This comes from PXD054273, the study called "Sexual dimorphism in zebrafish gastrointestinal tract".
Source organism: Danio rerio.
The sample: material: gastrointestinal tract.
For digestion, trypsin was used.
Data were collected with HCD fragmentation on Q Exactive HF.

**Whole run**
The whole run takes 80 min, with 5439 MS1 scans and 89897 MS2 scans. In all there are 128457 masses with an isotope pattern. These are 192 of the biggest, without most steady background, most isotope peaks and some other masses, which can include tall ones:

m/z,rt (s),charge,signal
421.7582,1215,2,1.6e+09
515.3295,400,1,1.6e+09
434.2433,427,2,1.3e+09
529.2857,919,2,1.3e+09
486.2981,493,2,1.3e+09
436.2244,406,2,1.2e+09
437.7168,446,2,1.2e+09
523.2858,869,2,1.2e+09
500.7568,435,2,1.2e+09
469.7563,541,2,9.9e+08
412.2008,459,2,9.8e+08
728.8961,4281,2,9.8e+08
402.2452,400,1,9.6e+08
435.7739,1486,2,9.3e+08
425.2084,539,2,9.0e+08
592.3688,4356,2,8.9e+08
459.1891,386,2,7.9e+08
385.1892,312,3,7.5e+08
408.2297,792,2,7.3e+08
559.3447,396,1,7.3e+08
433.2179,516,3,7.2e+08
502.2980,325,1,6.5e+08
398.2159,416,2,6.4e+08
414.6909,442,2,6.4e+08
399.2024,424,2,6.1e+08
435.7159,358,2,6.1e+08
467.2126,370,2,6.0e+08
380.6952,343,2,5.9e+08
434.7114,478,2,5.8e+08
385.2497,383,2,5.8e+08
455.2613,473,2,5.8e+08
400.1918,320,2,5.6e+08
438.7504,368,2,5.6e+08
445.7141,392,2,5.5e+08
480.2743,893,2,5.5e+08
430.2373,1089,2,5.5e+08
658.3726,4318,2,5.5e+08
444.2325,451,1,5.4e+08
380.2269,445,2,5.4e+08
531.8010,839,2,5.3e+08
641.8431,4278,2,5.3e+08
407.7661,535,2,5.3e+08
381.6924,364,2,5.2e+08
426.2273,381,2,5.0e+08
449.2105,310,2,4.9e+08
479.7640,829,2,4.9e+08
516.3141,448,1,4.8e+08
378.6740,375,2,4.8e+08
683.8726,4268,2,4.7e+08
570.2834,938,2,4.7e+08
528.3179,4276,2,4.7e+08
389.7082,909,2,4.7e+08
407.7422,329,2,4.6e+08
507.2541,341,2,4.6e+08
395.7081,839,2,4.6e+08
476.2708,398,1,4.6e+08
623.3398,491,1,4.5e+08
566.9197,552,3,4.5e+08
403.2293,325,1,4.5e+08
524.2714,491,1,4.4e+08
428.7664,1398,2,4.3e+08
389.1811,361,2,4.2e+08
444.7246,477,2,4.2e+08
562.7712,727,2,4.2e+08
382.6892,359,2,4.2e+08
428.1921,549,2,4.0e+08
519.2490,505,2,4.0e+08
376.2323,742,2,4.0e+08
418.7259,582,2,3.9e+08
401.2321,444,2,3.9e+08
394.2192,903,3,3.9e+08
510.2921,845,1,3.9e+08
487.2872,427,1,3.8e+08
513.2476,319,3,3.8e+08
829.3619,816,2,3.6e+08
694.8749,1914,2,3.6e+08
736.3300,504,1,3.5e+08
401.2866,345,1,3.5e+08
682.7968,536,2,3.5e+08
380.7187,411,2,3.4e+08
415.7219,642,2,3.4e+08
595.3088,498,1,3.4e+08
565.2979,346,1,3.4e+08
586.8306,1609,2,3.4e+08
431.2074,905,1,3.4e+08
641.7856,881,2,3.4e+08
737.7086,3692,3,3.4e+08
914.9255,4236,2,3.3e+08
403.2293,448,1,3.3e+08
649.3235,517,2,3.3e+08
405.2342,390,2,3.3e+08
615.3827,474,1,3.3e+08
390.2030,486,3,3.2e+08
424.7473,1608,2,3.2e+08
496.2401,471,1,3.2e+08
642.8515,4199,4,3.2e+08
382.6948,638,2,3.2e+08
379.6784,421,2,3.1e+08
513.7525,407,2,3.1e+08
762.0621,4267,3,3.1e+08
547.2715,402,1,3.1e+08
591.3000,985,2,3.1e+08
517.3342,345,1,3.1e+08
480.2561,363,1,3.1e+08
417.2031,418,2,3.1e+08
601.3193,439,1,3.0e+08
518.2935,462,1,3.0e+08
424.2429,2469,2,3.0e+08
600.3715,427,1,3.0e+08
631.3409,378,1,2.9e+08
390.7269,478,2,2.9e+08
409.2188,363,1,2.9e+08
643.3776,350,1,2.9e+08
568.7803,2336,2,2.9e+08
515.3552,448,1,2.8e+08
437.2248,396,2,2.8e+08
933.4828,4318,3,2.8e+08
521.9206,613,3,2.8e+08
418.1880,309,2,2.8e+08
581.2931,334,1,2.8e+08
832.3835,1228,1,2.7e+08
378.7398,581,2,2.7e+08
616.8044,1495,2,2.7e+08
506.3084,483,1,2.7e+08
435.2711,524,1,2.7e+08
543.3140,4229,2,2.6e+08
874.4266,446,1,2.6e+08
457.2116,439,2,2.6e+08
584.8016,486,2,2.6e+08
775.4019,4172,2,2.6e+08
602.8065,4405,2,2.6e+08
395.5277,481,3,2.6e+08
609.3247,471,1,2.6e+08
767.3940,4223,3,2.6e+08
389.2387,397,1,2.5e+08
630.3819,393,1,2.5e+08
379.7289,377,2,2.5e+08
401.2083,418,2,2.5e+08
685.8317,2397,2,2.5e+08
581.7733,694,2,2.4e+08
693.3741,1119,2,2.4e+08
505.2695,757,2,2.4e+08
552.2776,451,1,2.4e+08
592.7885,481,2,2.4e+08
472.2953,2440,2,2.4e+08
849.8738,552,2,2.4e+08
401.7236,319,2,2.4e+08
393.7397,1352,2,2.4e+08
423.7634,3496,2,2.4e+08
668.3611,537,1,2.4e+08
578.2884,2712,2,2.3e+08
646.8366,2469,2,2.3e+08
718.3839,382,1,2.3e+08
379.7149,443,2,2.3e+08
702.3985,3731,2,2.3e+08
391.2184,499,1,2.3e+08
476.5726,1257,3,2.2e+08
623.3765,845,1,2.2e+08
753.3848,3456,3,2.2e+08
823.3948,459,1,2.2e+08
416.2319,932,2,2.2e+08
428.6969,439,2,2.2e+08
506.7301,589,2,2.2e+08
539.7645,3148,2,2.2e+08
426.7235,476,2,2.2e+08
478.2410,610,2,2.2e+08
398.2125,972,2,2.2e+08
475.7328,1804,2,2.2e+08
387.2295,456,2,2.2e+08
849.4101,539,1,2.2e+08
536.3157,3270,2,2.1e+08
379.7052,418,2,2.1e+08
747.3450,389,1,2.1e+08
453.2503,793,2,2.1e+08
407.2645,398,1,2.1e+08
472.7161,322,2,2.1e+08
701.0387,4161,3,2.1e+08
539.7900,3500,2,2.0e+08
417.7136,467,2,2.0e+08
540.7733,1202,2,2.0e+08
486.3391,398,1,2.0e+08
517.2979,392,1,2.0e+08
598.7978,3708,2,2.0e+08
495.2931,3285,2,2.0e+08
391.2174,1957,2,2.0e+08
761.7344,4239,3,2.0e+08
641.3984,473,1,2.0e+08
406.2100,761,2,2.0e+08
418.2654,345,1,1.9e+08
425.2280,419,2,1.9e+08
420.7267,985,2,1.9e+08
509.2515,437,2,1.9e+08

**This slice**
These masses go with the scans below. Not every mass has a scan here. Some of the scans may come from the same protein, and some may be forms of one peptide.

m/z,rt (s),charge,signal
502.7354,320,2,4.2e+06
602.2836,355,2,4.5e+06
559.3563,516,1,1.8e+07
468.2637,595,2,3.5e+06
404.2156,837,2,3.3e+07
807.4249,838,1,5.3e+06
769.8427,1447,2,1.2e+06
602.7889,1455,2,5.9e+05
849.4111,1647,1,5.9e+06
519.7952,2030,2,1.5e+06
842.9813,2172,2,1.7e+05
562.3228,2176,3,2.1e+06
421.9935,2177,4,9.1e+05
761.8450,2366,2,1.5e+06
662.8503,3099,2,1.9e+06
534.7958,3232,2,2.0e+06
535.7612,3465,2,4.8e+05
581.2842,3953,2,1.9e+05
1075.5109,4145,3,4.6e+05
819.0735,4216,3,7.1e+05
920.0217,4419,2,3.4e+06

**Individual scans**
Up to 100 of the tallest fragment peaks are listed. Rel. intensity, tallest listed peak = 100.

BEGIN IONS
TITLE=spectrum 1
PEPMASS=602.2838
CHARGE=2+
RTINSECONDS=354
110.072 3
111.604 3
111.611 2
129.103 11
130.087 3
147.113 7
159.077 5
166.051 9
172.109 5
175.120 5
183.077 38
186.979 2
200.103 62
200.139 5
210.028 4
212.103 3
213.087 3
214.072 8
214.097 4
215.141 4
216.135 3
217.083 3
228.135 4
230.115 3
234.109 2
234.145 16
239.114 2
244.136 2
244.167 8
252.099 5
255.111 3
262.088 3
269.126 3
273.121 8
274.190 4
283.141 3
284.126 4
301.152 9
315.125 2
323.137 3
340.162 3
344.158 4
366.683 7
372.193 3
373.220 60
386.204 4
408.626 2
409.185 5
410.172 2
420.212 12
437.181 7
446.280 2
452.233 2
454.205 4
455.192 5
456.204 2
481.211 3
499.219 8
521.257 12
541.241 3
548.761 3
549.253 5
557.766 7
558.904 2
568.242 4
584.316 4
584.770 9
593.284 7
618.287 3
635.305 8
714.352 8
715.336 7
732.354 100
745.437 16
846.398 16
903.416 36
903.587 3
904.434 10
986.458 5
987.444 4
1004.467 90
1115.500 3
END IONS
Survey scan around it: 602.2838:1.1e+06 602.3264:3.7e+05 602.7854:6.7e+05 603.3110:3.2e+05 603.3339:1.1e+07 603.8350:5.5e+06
Candidate: AQTGNPNTGESK
Confidence: 99%
Other candidates: none in contention
Protein: Carboxylic ester hydrolase (cel.2, A0AB12XWH9)
Assignments: 147.11 y1 +K | 234.15 y2 +S | 420.21 y4 +GE | 521.26 y5 +T | 635.31 y6 +N | 732.35 y7 +P | 366.68 y7²⁺ | 846.40 y8 +N | 903.42 y9 +G | 1004.47 y10 +T | 200.10 b2 +AQ | 301.15 b3 +T | 129.10 y1-H2O | 130.09 y1-NH3 | 216.14 y2-H2O | 714.35 y7-H2O | 715.34 y7-NH3 | 986.46 y10-H2O | 987.44 y10-NH3 | 1115.50 y11-NH3 | 557.77 y11-H2O²⁺ | 183.08 b2-NH3 | 283.14 b3-H2O | 284.13 b3-NH3 | 340.16 b4-H2O | 454.21 b5-H2O | 455.19 b5-NH3 | 172.11 a2 | 593.28 p-H2O²⁺ | 159.08 int TG | 212.10 int NP | 217.08 int ES | 230.12 int QT | 255.11 int TGN-H2O | 269.13 int GNP | 273.12 int TGN | 499.22 int PNTGE

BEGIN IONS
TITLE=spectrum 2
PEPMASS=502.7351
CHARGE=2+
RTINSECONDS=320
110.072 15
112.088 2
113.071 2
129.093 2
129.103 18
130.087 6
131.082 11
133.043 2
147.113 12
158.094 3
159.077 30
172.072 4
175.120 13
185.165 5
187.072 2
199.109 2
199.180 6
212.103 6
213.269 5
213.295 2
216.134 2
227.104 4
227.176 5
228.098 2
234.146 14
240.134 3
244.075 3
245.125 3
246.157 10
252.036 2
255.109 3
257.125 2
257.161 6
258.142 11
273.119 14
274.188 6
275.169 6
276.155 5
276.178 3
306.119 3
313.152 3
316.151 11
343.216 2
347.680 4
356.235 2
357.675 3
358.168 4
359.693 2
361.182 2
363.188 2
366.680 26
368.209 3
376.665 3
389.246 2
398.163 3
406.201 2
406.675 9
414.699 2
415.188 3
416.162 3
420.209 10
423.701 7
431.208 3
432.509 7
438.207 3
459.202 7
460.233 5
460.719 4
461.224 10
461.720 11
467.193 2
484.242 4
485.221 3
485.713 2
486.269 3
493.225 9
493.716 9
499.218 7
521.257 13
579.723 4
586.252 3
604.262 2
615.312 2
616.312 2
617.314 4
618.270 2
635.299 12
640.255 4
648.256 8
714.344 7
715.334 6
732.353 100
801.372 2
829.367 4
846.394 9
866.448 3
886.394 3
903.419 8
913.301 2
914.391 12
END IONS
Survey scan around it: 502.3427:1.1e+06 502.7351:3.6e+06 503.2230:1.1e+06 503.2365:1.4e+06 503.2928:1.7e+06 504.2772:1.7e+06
Relative to scan 1, the neutral mass is about 199.10 Da lighter. The peaks in common include that scan's y2, y4, y5, y6, y7, y7²⁺, y8 and y9.
Candidate: TGNPNTGESK
Confidence: 99%
Other candidates: none in contention
Protein: Carboxylic ester hydrolase (cel.2, A0AB12XWH9)
Assignments: 147.11 y1 +K | 234.15 y2 +S | 363.19 y3 +E | 420.21 y4 +G | 521.26 y5 +T | 635.30 y6 +N | 732.35 y7 +P | 366.68 y7²⁺ | 846.39 y8 +N | 423.70 y8²⁺ | 903.42 y9 +G | 159.08 b2 +TG | 273.12 b3 +N | 129.10 y1-H2O | 130.09 y1-NH3 | 216.13 y2-H2O | 618.27 y6-NH3 | 714.34 y7-H2O | 357.68 y7-H2O²⁺ | 358.17 y7-NH3²⁺ | 829.37 y8-NH3 | 414.70 y8-H2O²⁺ | 415.19 y8-NH3²⁺ | 886.39 y9-NH3 | 255.11 b3-H2O | 467.19 b5-NH3 | 131.08 a2 | 245.13 a3 | 172.07 int GN | 187.07 int GE | 212.10 int NP | 313.15 int PNT | 499.22 int PNTGE | 586.25 int PNTGES

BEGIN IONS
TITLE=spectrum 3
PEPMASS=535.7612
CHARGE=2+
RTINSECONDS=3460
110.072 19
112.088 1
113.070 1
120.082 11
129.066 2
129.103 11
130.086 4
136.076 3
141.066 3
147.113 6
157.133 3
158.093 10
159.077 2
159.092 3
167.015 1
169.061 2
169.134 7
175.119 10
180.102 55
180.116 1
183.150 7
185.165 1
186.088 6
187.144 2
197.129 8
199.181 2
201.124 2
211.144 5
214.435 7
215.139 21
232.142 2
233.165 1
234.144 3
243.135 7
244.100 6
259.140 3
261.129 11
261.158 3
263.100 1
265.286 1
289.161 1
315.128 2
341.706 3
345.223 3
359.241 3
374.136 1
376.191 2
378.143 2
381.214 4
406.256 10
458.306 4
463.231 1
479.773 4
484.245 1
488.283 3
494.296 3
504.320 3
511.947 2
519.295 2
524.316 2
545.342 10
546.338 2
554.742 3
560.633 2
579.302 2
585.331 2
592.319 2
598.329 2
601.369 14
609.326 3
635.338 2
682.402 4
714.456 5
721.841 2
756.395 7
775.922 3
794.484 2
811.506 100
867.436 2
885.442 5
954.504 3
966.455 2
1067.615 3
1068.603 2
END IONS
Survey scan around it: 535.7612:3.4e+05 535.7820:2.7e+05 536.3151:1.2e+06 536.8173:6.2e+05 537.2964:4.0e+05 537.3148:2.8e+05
Candidate: NAEFDLFSK
Confidence: 90%
Other candidates: none in contention
Protein: Glutathione peroxidase (gpx4b, A0A8M1N743)
Assignments: 147.11 y1 +K | 234.14 y2 +S | 381.21 y3 +F | 494.30 y4 +L | 609.33 y5 +D | 756.40 y6 +F | 885.44 y7 +E | 186.09 b2 +NA | 315.13 b3 +E | 129.10 y1-H2O | 130.09 y1-NH3 | 867.44 y7-H2O | 169.06 b2-NH3 | 158.09 a2 | 120.08 imm(F)

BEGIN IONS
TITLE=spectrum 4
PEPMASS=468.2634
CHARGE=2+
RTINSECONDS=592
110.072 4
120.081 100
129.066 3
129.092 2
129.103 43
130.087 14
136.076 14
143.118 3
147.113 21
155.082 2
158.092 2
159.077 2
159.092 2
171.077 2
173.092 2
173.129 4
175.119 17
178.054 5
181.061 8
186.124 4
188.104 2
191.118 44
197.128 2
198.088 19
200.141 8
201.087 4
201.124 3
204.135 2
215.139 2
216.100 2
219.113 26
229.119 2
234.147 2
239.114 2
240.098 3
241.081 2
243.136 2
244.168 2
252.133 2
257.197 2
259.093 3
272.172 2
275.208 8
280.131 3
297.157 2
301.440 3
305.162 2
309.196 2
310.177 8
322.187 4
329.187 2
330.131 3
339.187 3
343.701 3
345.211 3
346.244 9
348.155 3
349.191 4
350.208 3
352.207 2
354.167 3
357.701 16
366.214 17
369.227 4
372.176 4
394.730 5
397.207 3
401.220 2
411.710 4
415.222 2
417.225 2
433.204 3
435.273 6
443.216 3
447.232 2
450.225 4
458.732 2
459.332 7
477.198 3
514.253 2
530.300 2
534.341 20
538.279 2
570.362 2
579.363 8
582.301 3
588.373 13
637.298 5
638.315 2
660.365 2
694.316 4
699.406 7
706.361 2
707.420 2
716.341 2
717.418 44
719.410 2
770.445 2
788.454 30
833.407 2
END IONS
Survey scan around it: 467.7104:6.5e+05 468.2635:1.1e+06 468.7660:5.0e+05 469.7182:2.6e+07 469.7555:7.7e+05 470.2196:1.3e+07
Candidate: FAEEIAKK
Confidence: 99%
Other candidates: none in contention
Protein: Carboxylic ester hydrolase (cel.2, A0AB12XWH9)
Assignments: 147.11 y1 +K | 275.21 y2 +K | 346.24 y3 +A | 459.33 y4 +I | 588.37 y5 +E | 717.42 y6 +E | 788.45 y7 +A | 394.73 y7²⁺ | 219.11 b2 +FA | 348.16 b3 +E | 477.20 b4 +E | 129.10 y1-H2O | 130.09 y1-NH3 | 257.20 y2-H2O | 570.36 y5-H2O | 699.41 y6-H2O | 350.21 y6-H2O²⁺ | 770.45 y7-H2O | 191.12 a2 | 173.09 int AE-CO | 200.14 int AK | 201.09 int AE | 215.14 int EI-CO | 241.08 int EE-H2O | 243.14 int EI | 259.09 int EE | 330.13 int AEE | 354.17 int EEI-H2O | 372.18 int EEI | 443.22 int AEEI | 120.08 imm(F)

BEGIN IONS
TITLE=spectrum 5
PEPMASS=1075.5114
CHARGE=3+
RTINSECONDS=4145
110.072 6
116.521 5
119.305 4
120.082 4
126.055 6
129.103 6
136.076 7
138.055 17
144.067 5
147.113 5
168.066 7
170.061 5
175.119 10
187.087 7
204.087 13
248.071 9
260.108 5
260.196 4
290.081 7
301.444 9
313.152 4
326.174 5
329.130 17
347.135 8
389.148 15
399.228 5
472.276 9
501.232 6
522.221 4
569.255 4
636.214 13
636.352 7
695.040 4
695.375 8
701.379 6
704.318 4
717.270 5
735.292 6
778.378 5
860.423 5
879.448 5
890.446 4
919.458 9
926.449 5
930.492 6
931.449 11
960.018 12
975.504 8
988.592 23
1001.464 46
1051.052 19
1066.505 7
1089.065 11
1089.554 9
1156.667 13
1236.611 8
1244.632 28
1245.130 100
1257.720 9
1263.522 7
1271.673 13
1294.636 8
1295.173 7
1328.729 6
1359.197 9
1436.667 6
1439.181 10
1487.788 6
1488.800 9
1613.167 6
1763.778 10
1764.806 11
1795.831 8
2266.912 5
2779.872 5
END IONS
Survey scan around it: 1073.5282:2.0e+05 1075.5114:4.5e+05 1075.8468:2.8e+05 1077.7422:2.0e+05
Candidate: C[+57.0215]SVC[+57.0215]EVPSQPIAVHSQDLTIPTC[+57.0215]PQGWR picked at isotope +2
Confidence: 75%
Other candidates: C[+57.0215]SVC[+57.0215]EVPSQPIAVHSQ[+0.9840]DLTIPTC[+57.0215]PQGWR picked at isotope +1, probability 10%; something unlisted, probability 15%
The extra dalton could be deamidation or an isotope peak.
Protein: Collagen alpha-6(IV) chain isoform X1 (col4a6, A0A8M6Z091)
Assignments under the best match: 175.12 y1 +R | 1001.46 y8 | 501.23 y8²⁺ | 1795.83 y15 | 1244.63 y22²⁺ | 248.07 b2 +C[+57.0215]S | 347.14 b3 +V | 636.21 b5 +C[+57.0215]E | 735.29 b6 +V | 329.13 b3-H2O | 717.27 b6-H2O | 313.15 int PSQ | 326.17 int EVP | 389.15 int VC[+57.0215]E | 110.07 imm(H) | 1245.13 y22²⁺ M+1

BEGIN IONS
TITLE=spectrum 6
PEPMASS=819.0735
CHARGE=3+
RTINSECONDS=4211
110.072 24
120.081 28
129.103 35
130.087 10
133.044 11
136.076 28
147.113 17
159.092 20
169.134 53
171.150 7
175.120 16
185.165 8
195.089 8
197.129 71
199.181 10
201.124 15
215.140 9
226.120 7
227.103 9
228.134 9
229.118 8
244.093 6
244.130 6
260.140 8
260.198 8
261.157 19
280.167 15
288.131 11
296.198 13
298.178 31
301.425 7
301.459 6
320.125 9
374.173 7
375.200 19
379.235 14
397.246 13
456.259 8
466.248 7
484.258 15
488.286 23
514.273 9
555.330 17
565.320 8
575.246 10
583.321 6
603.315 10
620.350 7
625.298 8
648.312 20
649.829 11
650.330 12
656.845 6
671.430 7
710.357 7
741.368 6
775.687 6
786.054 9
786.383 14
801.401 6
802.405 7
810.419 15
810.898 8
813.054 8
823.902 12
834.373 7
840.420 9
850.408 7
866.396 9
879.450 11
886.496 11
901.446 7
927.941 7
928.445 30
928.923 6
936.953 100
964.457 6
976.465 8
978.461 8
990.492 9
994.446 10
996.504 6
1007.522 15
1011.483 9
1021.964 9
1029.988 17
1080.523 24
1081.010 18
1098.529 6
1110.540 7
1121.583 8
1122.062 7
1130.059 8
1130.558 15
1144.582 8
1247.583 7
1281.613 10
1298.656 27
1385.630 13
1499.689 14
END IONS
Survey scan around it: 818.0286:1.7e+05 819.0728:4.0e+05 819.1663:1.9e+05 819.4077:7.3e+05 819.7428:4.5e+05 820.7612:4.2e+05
Candidate: VPVTWPEFSNPGHQYLDINNK
Confidence: 99%
Other candidates: none in contention
Protein: Carboxylic ester hydrolase (cel.2, A0AB12XWH9)
Assignments: 147.11 y1 +K | 261.16 y2 +N | 375.20 y3 +N | 488.29 y4 +I | 603.32 y5 +D | 879.45 y7 +YL | 1007.52 y8 +Q | 1144.58 y9 +H | 1298.66 y11 +PG | 649.83 y11²⁺ | 823.90 y14²⁺ +FSN | 936.95 y16²⁺ +PE | 1029.99 y17²⁺ +W | 1080.52 y18²⁺ +T | 1130.06 y19²⁺ +V | 786.05 y20³⁺ +P | 197.13 b2 +VP | 296.20 b3 +V | 397.25 b4 +T | 583.32 b5 +W | 129.10 y1-H2O | 130.09 y1-NH3 | 244.13 y2-NH3 | 990.49 y8-NH3 | 1281.61 y11-NH3 | 741.37 y13-H2O²⁺ | 927.94 y16-H2O²⁺ | 928.45 y16-NH3²⁺ | 379.24 b4-H2O | 565.32 b5-H2O | 169.13 a2 | 555.33 a5 | 195.09 int GH | 201.12 int VT | 227.10 int PE | 228.13 int IN | 229.12 int LD | 280.17 int PVT-H2O | 298.18 int PVT | 374.17 int PEF | 484.26 int PVTW | 575.25 int PEFSN | 710.36 int PVTWPE | 110.07 imm(H) | 120.08 imm(F) | 136.08 imm(Y) | 159.09 imm(W) | 650.33 y11²⁺ M+1 | 786.38 y20³⁺ M+1 | 1130.56 y19²⁺ M+1

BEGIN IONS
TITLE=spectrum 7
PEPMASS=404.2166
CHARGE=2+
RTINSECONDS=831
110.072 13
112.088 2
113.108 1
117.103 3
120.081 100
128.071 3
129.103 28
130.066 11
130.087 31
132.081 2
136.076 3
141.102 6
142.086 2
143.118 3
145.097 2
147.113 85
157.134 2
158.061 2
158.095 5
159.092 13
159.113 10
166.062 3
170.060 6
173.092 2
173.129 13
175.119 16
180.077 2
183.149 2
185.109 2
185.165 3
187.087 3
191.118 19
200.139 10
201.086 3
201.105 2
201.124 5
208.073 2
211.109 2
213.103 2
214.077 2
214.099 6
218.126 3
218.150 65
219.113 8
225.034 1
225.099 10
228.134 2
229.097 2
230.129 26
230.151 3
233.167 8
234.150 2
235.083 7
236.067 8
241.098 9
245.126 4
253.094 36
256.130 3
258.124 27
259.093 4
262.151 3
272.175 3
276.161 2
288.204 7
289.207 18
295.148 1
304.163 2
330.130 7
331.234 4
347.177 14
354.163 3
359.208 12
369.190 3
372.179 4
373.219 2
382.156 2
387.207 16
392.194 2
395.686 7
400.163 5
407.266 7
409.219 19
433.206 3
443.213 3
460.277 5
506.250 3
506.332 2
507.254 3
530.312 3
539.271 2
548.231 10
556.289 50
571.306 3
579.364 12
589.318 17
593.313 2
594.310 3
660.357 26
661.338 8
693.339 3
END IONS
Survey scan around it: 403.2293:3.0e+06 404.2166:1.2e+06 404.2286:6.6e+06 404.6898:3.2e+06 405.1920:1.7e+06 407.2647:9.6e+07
Compared with scan 4, the neutral mass is about 128.09 Da lighter. Recurring here: that scan's b2 and y1. Shifted by that mass: that scan's y3 to 218.15 (y2 here), y4 to 331.23 (y3 here), y5 to 460.28 (y4 here), y6 to 589.32 (y5 here), y7 to 660.36 (y6 here).
Candidate: FAEEIAK
Confidence: 95%
Other candidates: none in contention
Protein: Carboxylic ester hydrolase (cel.2, A0AB12XWH9)
Assignments: 147.11 y1 +K | 218.15 y2 +A | 331.23 y3 +I | 460.28 y4 +E | 589.32 y5 +E | 660.36 y6 +A | 219.11 b2 +FA | 129.10 y1-H2O | 130.09 y1-NH3 | 200.14 y2-H2O | 201.12 y2-NH3 | 571.31 y5-H2O | 201.11 b2-H2O | 191.12 a2 | 330.13 int AEE | 372.18 int EEI | 443.21 int AEEI | 120.08 imm(F)

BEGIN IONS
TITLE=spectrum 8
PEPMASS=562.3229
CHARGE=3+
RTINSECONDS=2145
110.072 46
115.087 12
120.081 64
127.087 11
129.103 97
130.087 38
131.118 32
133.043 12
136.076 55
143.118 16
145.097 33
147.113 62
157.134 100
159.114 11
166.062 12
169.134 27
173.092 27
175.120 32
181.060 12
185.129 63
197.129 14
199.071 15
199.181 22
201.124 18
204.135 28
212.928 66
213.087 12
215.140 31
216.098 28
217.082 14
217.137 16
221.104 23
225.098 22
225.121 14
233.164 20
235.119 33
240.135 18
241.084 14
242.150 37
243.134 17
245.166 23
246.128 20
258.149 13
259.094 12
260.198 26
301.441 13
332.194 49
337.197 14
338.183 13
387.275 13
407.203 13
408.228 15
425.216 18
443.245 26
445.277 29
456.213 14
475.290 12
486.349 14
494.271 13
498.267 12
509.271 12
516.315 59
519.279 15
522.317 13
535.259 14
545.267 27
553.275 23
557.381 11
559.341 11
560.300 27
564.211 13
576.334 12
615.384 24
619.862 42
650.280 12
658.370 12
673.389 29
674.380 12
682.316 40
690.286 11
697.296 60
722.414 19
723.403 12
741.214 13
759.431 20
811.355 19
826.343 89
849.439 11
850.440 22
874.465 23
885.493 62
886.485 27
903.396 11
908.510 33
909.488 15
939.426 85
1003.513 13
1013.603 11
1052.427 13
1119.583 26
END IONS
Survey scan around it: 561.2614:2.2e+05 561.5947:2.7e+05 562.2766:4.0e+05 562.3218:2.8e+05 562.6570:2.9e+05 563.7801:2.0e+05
Candidate: LQKPVPHPGWEGVLK
Confidence: 90%
Other candidates: none in contention
Protein: Carboxylic ester hydrolase (cel.2, A0AB12XWH9)
Assignments: 147.11 y1 +K | 260.20 y2 +L | 885.49 y8 | 443.25 y8²⁺ | 1119.58 y10 +PH | 560.30 y10²⁺ | 658.37 y12²⁺ +PV | 722.41 y13²⁺ +K | 242.15 b2 +LQ | 129.10 y1-H2O | 130.09 y1-NH3 | 225.12 b2-NH3 | 110.07 imm(H)
Probably mixed in: HSLSQEENGSVAIGAGK (3+), giving 204.14 y2 | 225.10 b2 | 332.19 y4 | 338.18 b3 | 425.22 b4 | 445.28 y5 | 516.32 y6 | 553.28 b5 | 615.38 y7 | 682.32 b6 | 811.36 b7

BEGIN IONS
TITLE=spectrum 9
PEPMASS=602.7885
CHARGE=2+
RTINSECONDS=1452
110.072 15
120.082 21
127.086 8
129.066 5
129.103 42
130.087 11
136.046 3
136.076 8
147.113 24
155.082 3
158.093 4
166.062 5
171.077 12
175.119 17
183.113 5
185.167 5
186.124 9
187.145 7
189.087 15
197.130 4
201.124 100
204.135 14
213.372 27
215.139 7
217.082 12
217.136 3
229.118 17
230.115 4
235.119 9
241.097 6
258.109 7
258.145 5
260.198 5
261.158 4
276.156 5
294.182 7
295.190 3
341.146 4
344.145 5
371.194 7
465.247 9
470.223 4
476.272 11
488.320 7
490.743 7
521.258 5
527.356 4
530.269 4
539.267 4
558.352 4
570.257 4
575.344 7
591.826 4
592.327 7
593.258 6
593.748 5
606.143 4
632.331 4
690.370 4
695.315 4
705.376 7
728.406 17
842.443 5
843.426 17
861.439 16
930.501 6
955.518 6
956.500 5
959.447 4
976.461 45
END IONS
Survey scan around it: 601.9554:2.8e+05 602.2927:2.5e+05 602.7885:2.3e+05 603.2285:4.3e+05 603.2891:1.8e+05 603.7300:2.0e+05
Candidate: DIDGNDVSLEK
Confidence: 99%
Other candidates: none in contention
Protein: Glutathione peroxidase (gpx4b, A0A8M1N743)
Assignments: 147.11 y1 +K | 276.16 y2 +E | 476.27 y4 +SL | 575.34 y5 +V | 690.37 y6 +D | 861.44 y8 +GN | 976.46 y9 +D | 229.12 b2 +DI | 344.15 b3 +D | 129.10 y1-H2O | 130.09 y1-NH3 | 258.15 y2-H2O | 843.43 y8-H2O | 959.45 y9-NH3 | 201.12 a2

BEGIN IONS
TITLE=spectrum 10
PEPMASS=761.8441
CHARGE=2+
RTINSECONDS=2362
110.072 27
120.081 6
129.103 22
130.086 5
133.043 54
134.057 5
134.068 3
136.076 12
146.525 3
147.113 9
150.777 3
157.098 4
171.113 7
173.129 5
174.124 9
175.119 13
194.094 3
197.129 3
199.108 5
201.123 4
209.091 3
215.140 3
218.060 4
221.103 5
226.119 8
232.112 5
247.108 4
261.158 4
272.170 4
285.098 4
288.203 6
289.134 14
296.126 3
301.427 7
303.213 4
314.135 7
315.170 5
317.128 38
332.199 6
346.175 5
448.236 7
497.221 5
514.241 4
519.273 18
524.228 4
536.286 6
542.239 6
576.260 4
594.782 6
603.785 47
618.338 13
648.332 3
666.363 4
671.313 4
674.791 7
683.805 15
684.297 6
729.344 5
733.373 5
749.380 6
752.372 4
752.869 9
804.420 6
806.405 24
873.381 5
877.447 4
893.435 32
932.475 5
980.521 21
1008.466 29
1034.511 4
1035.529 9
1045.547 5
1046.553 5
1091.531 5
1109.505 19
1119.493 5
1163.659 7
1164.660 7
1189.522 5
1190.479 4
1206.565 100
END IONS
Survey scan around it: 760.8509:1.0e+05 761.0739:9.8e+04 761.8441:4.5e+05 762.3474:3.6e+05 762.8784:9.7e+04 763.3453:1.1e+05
Candidate: VGC[+57.0215]PTDSGMVAC[+57.0215]LR
Confidence: 99%
Other candidates: none in contention
Protein: Carboxylic ester hydrolase (cel.2, A0AB12XWH9)
Assignments: 175.12 y1 +R | 288.20 y2 +L | 448.24 y3 +C[+57.0215] | 519.27 y4 +A | 618.34 y5 +V | 749.38 y6 +M | 806.41 y7 +G | 893.44 y8 +S | 1008.47 y9 +D | 1109.51 y10 +T | 1206.57 y11 +P | 603.79 y11²⁺ | 683.81 y12²⁺ +C[+57.0215] | 157.10 b2 +VG | 317.13 b3 +C[+57.0215] | 1189.52 y11-NH3 | 594.78 y11-H2O²⁺ | 674.79 y12-H2O²⁺ | 497.22 b5-H2O | 129.10 a2 | 289.13 a3 | 171.11 int VA | 199.11 int PT | 218.06 int GC[+57.0215] | 296.13 int PTD-H2O | 314.14 int PTD | 133.04 imm(C(cam))

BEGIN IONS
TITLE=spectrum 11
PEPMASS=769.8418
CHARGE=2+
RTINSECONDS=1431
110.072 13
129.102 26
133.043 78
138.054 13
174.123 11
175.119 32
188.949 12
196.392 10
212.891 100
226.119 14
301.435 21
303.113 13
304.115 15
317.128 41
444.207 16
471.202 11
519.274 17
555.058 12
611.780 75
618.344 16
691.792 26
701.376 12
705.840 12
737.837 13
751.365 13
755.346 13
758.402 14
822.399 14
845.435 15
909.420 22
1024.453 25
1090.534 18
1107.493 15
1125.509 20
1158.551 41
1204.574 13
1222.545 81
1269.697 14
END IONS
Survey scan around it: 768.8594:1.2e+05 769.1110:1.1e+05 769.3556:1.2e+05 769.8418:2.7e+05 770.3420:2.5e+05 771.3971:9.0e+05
Against scan 10, this peptide measures about 16.00 Da heavier. Recurring here: scan 10's b3, y1, y4 and y5. Moved by the same mass: scan 10's y7 to 822.40, y8 to 909.42, y9 to 1024.45, y10 to 1125.51, y11 to 1222.55.
Candidate: VGC[+57.0215]PTDSGM[+15.9949]VAC[+57.0215]LR
Confidence: 99%
Other candidates: none in contention
Protein: Carboxylic ester hydrolase (cel.2, A0AB12XWH9)
Assignments: 175.12 y1 +R | 519.27 y4 +AC[+57.0215]L | 618.34 y5 +V | 822.40 y7 +GM[+15.9949] | 909.42 y8 +S | 1024.45 y9 +D | 1125.51 y10 +T | 1222.55 y11 +P | 611.78 y11²⁺ | 691.79 y12²⁺ +C[+57.0215] | 317.13 b3 +VGC[+57.0215] | 701.38 y6-CH4SO | 758.40 y7-CH4SO | 845.44 y8-CH4SO | 1107.49 y10-H2O | 1158.55 y11-CH4SO | 129.10 a2 | 737.84 p-CH4SO²⁺ | 304.12 int TDS | 133.04 imm(C(cam))

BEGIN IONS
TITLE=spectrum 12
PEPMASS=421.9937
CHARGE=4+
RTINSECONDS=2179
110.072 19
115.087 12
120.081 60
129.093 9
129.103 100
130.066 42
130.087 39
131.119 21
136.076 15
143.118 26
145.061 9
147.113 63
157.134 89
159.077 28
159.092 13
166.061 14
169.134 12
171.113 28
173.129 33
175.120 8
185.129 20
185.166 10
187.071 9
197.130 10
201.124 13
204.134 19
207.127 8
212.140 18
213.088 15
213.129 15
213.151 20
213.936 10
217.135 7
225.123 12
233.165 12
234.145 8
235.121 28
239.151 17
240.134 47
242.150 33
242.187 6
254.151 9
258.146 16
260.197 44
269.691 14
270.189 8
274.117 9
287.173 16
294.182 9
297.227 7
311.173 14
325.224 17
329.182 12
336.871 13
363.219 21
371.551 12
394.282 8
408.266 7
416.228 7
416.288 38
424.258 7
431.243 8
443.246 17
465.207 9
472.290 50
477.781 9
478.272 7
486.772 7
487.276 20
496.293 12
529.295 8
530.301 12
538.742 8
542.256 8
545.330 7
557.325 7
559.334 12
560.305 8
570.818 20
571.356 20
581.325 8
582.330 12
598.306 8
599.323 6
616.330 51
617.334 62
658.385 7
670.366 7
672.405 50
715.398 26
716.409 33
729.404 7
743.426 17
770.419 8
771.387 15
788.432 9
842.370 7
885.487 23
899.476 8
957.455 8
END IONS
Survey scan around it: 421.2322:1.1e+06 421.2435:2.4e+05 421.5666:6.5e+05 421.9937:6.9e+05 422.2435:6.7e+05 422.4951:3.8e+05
The same neutral mass as scan 8, at another charge. Shared peaks include scan 8's b2, y1, y2, y8, y8²⁺ and y10²⁺.
Candidate: LQKPVPHPGWEGVLK
Confidence: 99%
Other candidates: none in contention
Protein: Carboxylic ester hydrolase (cel.2, A0AB12XWH9)
Assignments: 147.11 y1 +K | 260.20 y2 +L | 416.29 y4 +GV | 545.33 y5 +E | 788.43 y7 +GW | 885.49 y8 +P | 443.25 y8²⁺ | 560.31 y10²⁺ +PH | 242.15 b2 +LQ | 477.78 b9²⁺ | 570.82 b10²⁺ +W | 129.10 y1-H2O | 130.09 y1-NH3 | 242.19 y2-H2O | 770.42 y7-H2O | 225.12 b2-NH3 | 110.07 imm(H) | 159.09 imm(W)

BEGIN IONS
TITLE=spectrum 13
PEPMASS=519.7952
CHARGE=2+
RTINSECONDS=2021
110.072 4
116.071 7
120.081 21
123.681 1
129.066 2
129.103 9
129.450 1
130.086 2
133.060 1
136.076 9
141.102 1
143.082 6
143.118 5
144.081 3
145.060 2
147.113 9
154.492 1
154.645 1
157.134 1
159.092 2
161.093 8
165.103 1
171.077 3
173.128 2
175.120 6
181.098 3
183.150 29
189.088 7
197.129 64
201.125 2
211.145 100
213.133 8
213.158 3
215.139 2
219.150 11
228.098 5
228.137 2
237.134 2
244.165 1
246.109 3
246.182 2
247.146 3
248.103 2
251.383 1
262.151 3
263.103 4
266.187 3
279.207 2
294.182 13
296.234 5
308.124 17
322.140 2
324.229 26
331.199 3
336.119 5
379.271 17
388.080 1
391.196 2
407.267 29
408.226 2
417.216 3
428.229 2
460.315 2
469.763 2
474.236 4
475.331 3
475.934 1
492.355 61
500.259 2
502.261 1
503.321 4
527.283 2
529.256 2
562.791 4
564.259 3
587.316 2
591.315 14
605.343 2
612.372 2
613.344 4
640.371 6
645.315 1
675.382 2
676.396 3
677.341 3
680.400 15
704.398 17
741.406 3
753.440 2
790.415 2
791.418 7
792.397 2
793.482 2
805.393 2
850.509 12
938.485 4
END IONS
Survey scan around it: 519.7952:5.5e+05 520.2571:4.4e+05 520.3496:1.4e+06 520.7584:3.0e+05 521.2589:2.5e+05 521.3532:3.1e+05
Candidate: STGIGYTLVK
Confidence: 90%
Other candidates: none in contention
Protein: Collagen alpha-6(IV) chain isoform X1 (col4a6, A0A8M6Z091)
Assignments: 147.11 y1 +K | 246.18 y2 +V | 460.32 y4 +TL | 680.40 y6 +GY | 793.48 y7 +I | 850.51 y8 +G | 189.09 b2 +ST | 246.11 b3 +G | 129.10 y1-H2O | 130.09 y1-NH3 | 171.08 b2-H2O | 228.10 b3-H2O | 161.09 a2 | 136.08 imm(Y)
Probably mixed in: KVDPSLLQIM[+15.9949]NQR (3+), giving 175.12 y1 | 527.28 b5 | 564.26 y4 | 640.37 b6 | 677.34 y5

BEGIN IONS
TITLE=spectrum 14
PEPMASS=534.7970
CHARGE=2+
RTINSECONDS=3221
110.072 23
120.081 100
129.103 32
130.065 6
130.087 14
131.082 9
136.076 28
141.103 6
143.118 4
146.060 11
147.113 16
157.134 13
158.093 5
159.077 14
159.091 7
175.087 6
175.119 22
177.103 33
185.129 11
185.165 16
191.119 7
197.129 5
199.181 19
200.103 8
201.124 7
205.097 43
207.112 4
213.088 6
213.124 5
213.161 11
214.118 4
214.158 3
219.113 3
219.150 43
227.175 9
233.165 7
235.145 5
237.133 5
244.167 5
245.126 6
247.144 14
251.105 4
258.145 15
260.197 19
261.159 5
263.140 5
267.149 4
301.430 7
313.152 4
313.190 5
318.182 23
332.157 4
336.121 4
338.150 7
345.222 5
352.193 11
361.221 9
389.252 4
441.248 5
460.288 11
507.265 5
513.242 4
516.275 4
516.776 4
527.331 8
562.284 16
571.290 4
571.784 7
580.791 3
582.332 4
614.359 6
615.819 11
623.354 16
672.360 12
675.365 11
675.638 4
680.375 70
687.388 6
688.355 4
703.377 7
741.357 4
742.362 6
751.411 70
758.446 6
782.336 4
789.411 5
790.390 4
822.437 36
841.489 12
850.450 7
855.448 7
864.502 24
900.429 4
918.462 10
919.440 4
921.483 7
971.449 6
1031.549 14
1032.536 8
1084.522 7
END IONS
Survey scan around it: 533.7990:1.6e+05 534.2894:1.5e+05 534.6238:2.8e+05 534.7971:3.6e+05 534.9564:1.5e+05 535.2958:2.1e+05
Candidate: GFLAGYVVSR
Confidence: 99%
Other candidates: none in contention
Protein: Probable UDP-sugar transporter protein SLC35A4 isoform X1 (slc35a4, A0AC58H735)
Assignments: 175.12 y1 +R | 361.22 y3 +VS | 460.29 y4 +V | 623.35 y5 +Y | 680.38 y6 +G | 751.41 y7 +A | 864.50 y8 +L | 205.10 b2 +GF | 318.18 b3 +L | 158.09 y1-NH3 | 245.13 y2-NH3 | 177.10 a2 | 120.08 imm(F) | 136.08 imm(Y)

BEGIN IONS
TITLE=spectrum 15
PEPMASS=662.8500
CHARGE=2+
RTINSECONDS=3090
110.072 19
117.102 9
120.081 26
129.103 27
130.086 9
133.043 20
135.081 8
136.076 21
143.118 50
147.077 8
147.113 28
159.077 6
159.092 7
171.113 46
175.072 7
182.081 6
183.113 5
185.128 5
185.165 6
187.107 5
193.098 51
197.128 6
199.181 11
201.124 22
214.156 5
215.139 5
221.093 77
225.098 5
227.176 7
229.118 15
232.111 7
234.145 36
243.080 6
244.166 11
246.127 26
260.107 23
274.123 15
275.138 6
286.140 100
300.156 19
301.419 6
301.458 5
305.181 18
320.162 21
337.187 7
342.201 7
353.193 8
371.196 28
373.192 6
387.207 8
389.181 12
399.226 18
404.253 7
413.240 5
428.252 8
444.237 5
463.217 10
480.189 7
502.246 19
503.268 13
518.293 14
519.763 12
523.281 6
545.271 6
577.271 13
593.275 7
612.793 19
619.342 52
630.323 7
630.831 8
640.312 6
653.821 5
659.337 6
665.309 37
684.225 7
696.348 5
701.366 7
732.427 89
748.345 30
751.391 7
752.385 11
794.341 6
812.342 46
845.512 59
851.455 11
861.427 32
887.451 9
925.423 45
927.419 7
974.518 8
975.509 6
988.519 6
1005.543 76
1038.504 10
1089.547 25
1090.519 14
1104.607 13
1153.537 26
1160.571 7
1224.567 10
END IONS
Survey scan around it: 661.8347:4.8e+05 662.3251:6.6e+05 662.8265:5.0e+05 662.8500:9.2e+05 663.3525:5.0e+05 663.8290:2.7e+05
Candidate: GYVC[+57.0215]IITNVASK
Confidence: 99%
Other candidates: none in contention
Protein: Glutathione peroxidase (gpx4b, A0A8M1N743)
Assignments: 147.11 y1 +K | 234.15 y2 +S | 305.18 y3 +A | 404.25 y4 +V | 518.29 y5 +N | 619.34 y6 +T | 732.43 y7 +I | 845.51 y8 +I | 1005.54 y9 +C[+57.0215] | 503.27 y9²⁺ | 1104.61 y10 +V | 221.09 b2 +GY | 320.16 b3 +V | 480.19 b4 +C[+57.0215] | 593.28 b5 +I | 129.10 y1-H2O | 130.09 y1-NH3 | 988.52 y9-NH3 | 1160.57 b11-H2O | 193.10 a2 | 373.19 int VC[+57.0215]I | 387.21 int C[+57.0215]II | 428.25 int ITNV | 133.04 imm(C(cam)) | 136.08 imm(Y)
Probably mixed in: VADLLM[+15.9949]YMHSK (2+), giving 171.11 b2 | 286.14 b3 | 399.23 b4 | 502.25 y4 | 665.31 y5 | 812.34 y6 | 1153.54 y9

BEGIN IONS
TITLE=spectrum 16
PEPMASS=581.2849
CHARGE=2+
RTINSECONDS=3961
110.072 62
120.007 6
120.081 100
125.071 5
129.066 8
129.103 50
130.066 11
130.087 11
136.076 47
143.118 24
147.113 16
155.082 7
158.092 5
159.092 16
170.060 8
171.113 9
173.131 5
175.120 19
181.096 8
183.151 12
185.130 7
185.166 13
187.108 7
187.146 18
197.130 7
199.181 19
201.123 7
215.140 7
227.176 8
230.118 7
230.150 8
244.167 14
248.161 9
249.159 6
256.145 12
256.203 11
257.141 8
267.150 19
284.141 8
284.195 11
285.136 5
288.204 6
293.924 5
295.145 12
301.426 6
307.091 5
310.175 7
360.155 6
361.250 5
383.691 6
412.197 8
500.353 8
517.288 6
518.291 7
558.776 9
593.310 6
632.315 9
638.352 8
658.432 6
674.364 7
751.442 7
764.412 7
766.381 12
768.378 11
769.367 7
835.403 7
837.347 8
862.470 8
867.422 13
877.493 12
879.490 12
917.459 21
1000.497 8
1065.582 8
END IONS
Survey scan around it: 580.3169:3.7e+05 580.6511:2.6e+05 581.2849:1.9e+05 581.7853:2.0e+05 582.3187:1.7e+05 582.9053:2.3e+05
Candidate: none found

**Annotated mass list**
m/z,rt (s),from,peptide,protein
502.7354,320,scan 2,TGNPNTGESK,cel.2
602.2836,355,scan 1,AQTGNPNTGESK,cel.2
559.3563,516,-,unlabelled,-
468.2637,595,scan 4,FAEEIAKK,cel.2
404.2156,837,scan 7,FAEEIAK,cel.2
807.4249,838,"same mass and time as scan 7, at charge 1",FAEEIAK,cel.2
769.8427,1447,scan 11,VGC[+57.0215]PTDSGM[+15.9949]VAC[+57.0215]LR,cel.2
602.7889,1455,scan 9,DIDGNDVSLEK,gpx4b
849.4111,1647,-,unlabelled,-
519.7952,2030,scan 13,STGIGYTLVK,col4a6
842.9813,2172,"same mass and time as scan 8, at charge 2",LQKPVPHPGWEGVLK,cel.2
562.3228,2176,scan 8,LQKPVPHPGWEGVLK,cel.2
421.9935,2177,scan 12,LQKPVPHPGWEGVLK,cel.2
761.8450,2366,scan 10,VGC[+57.0215]PTDSGMVAC[+57.0215]LR,cel.2
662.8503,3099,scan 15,GYVC[+57.0215]IITNVASK,gpx4b
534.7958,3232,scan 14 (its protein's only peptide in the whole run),GFLAGYVVSR,slc35a4 (rests on one peptide)
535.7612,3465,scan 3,NAEFDLFSK,gpx4b
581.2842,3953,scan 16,unlabelled,-
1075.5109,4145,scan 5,C[+57.0215]SVC[+57.0215]EVPSQPIAVHSQDLTIPTC[+57.0215]PQGWR picked at isotope +2 (uncertain),col4a6
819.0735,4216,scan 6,VPVTWPEFSNPGHQYLDINNK,cel.2
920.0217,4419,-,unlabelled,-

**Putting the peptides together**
- Scans 1, 2, 4, 6, 7, 8, 10, 11 and 12: 7 peptides of Carboxylic ester hydrolase (cel.2, A0AB12XWH9). These scans cover residues 61-75, 254-275 and 489-521 of its 551 residues.
- Scans 3, 9 and 15: 3 peptides of Glutathione peroxidase (gpx4b, A0A8M1N743). These scans cover residues 42-52, 55-66 and 118-126 of its 191 residues.
- Scans 5 and 13: 2 peptides of Collagen alpha-6(IV) chain isoform X1 (col4a6, A0A8M6Z091). These scans cover residues 1486-1495 and 1591-1618 of its 1714 residues.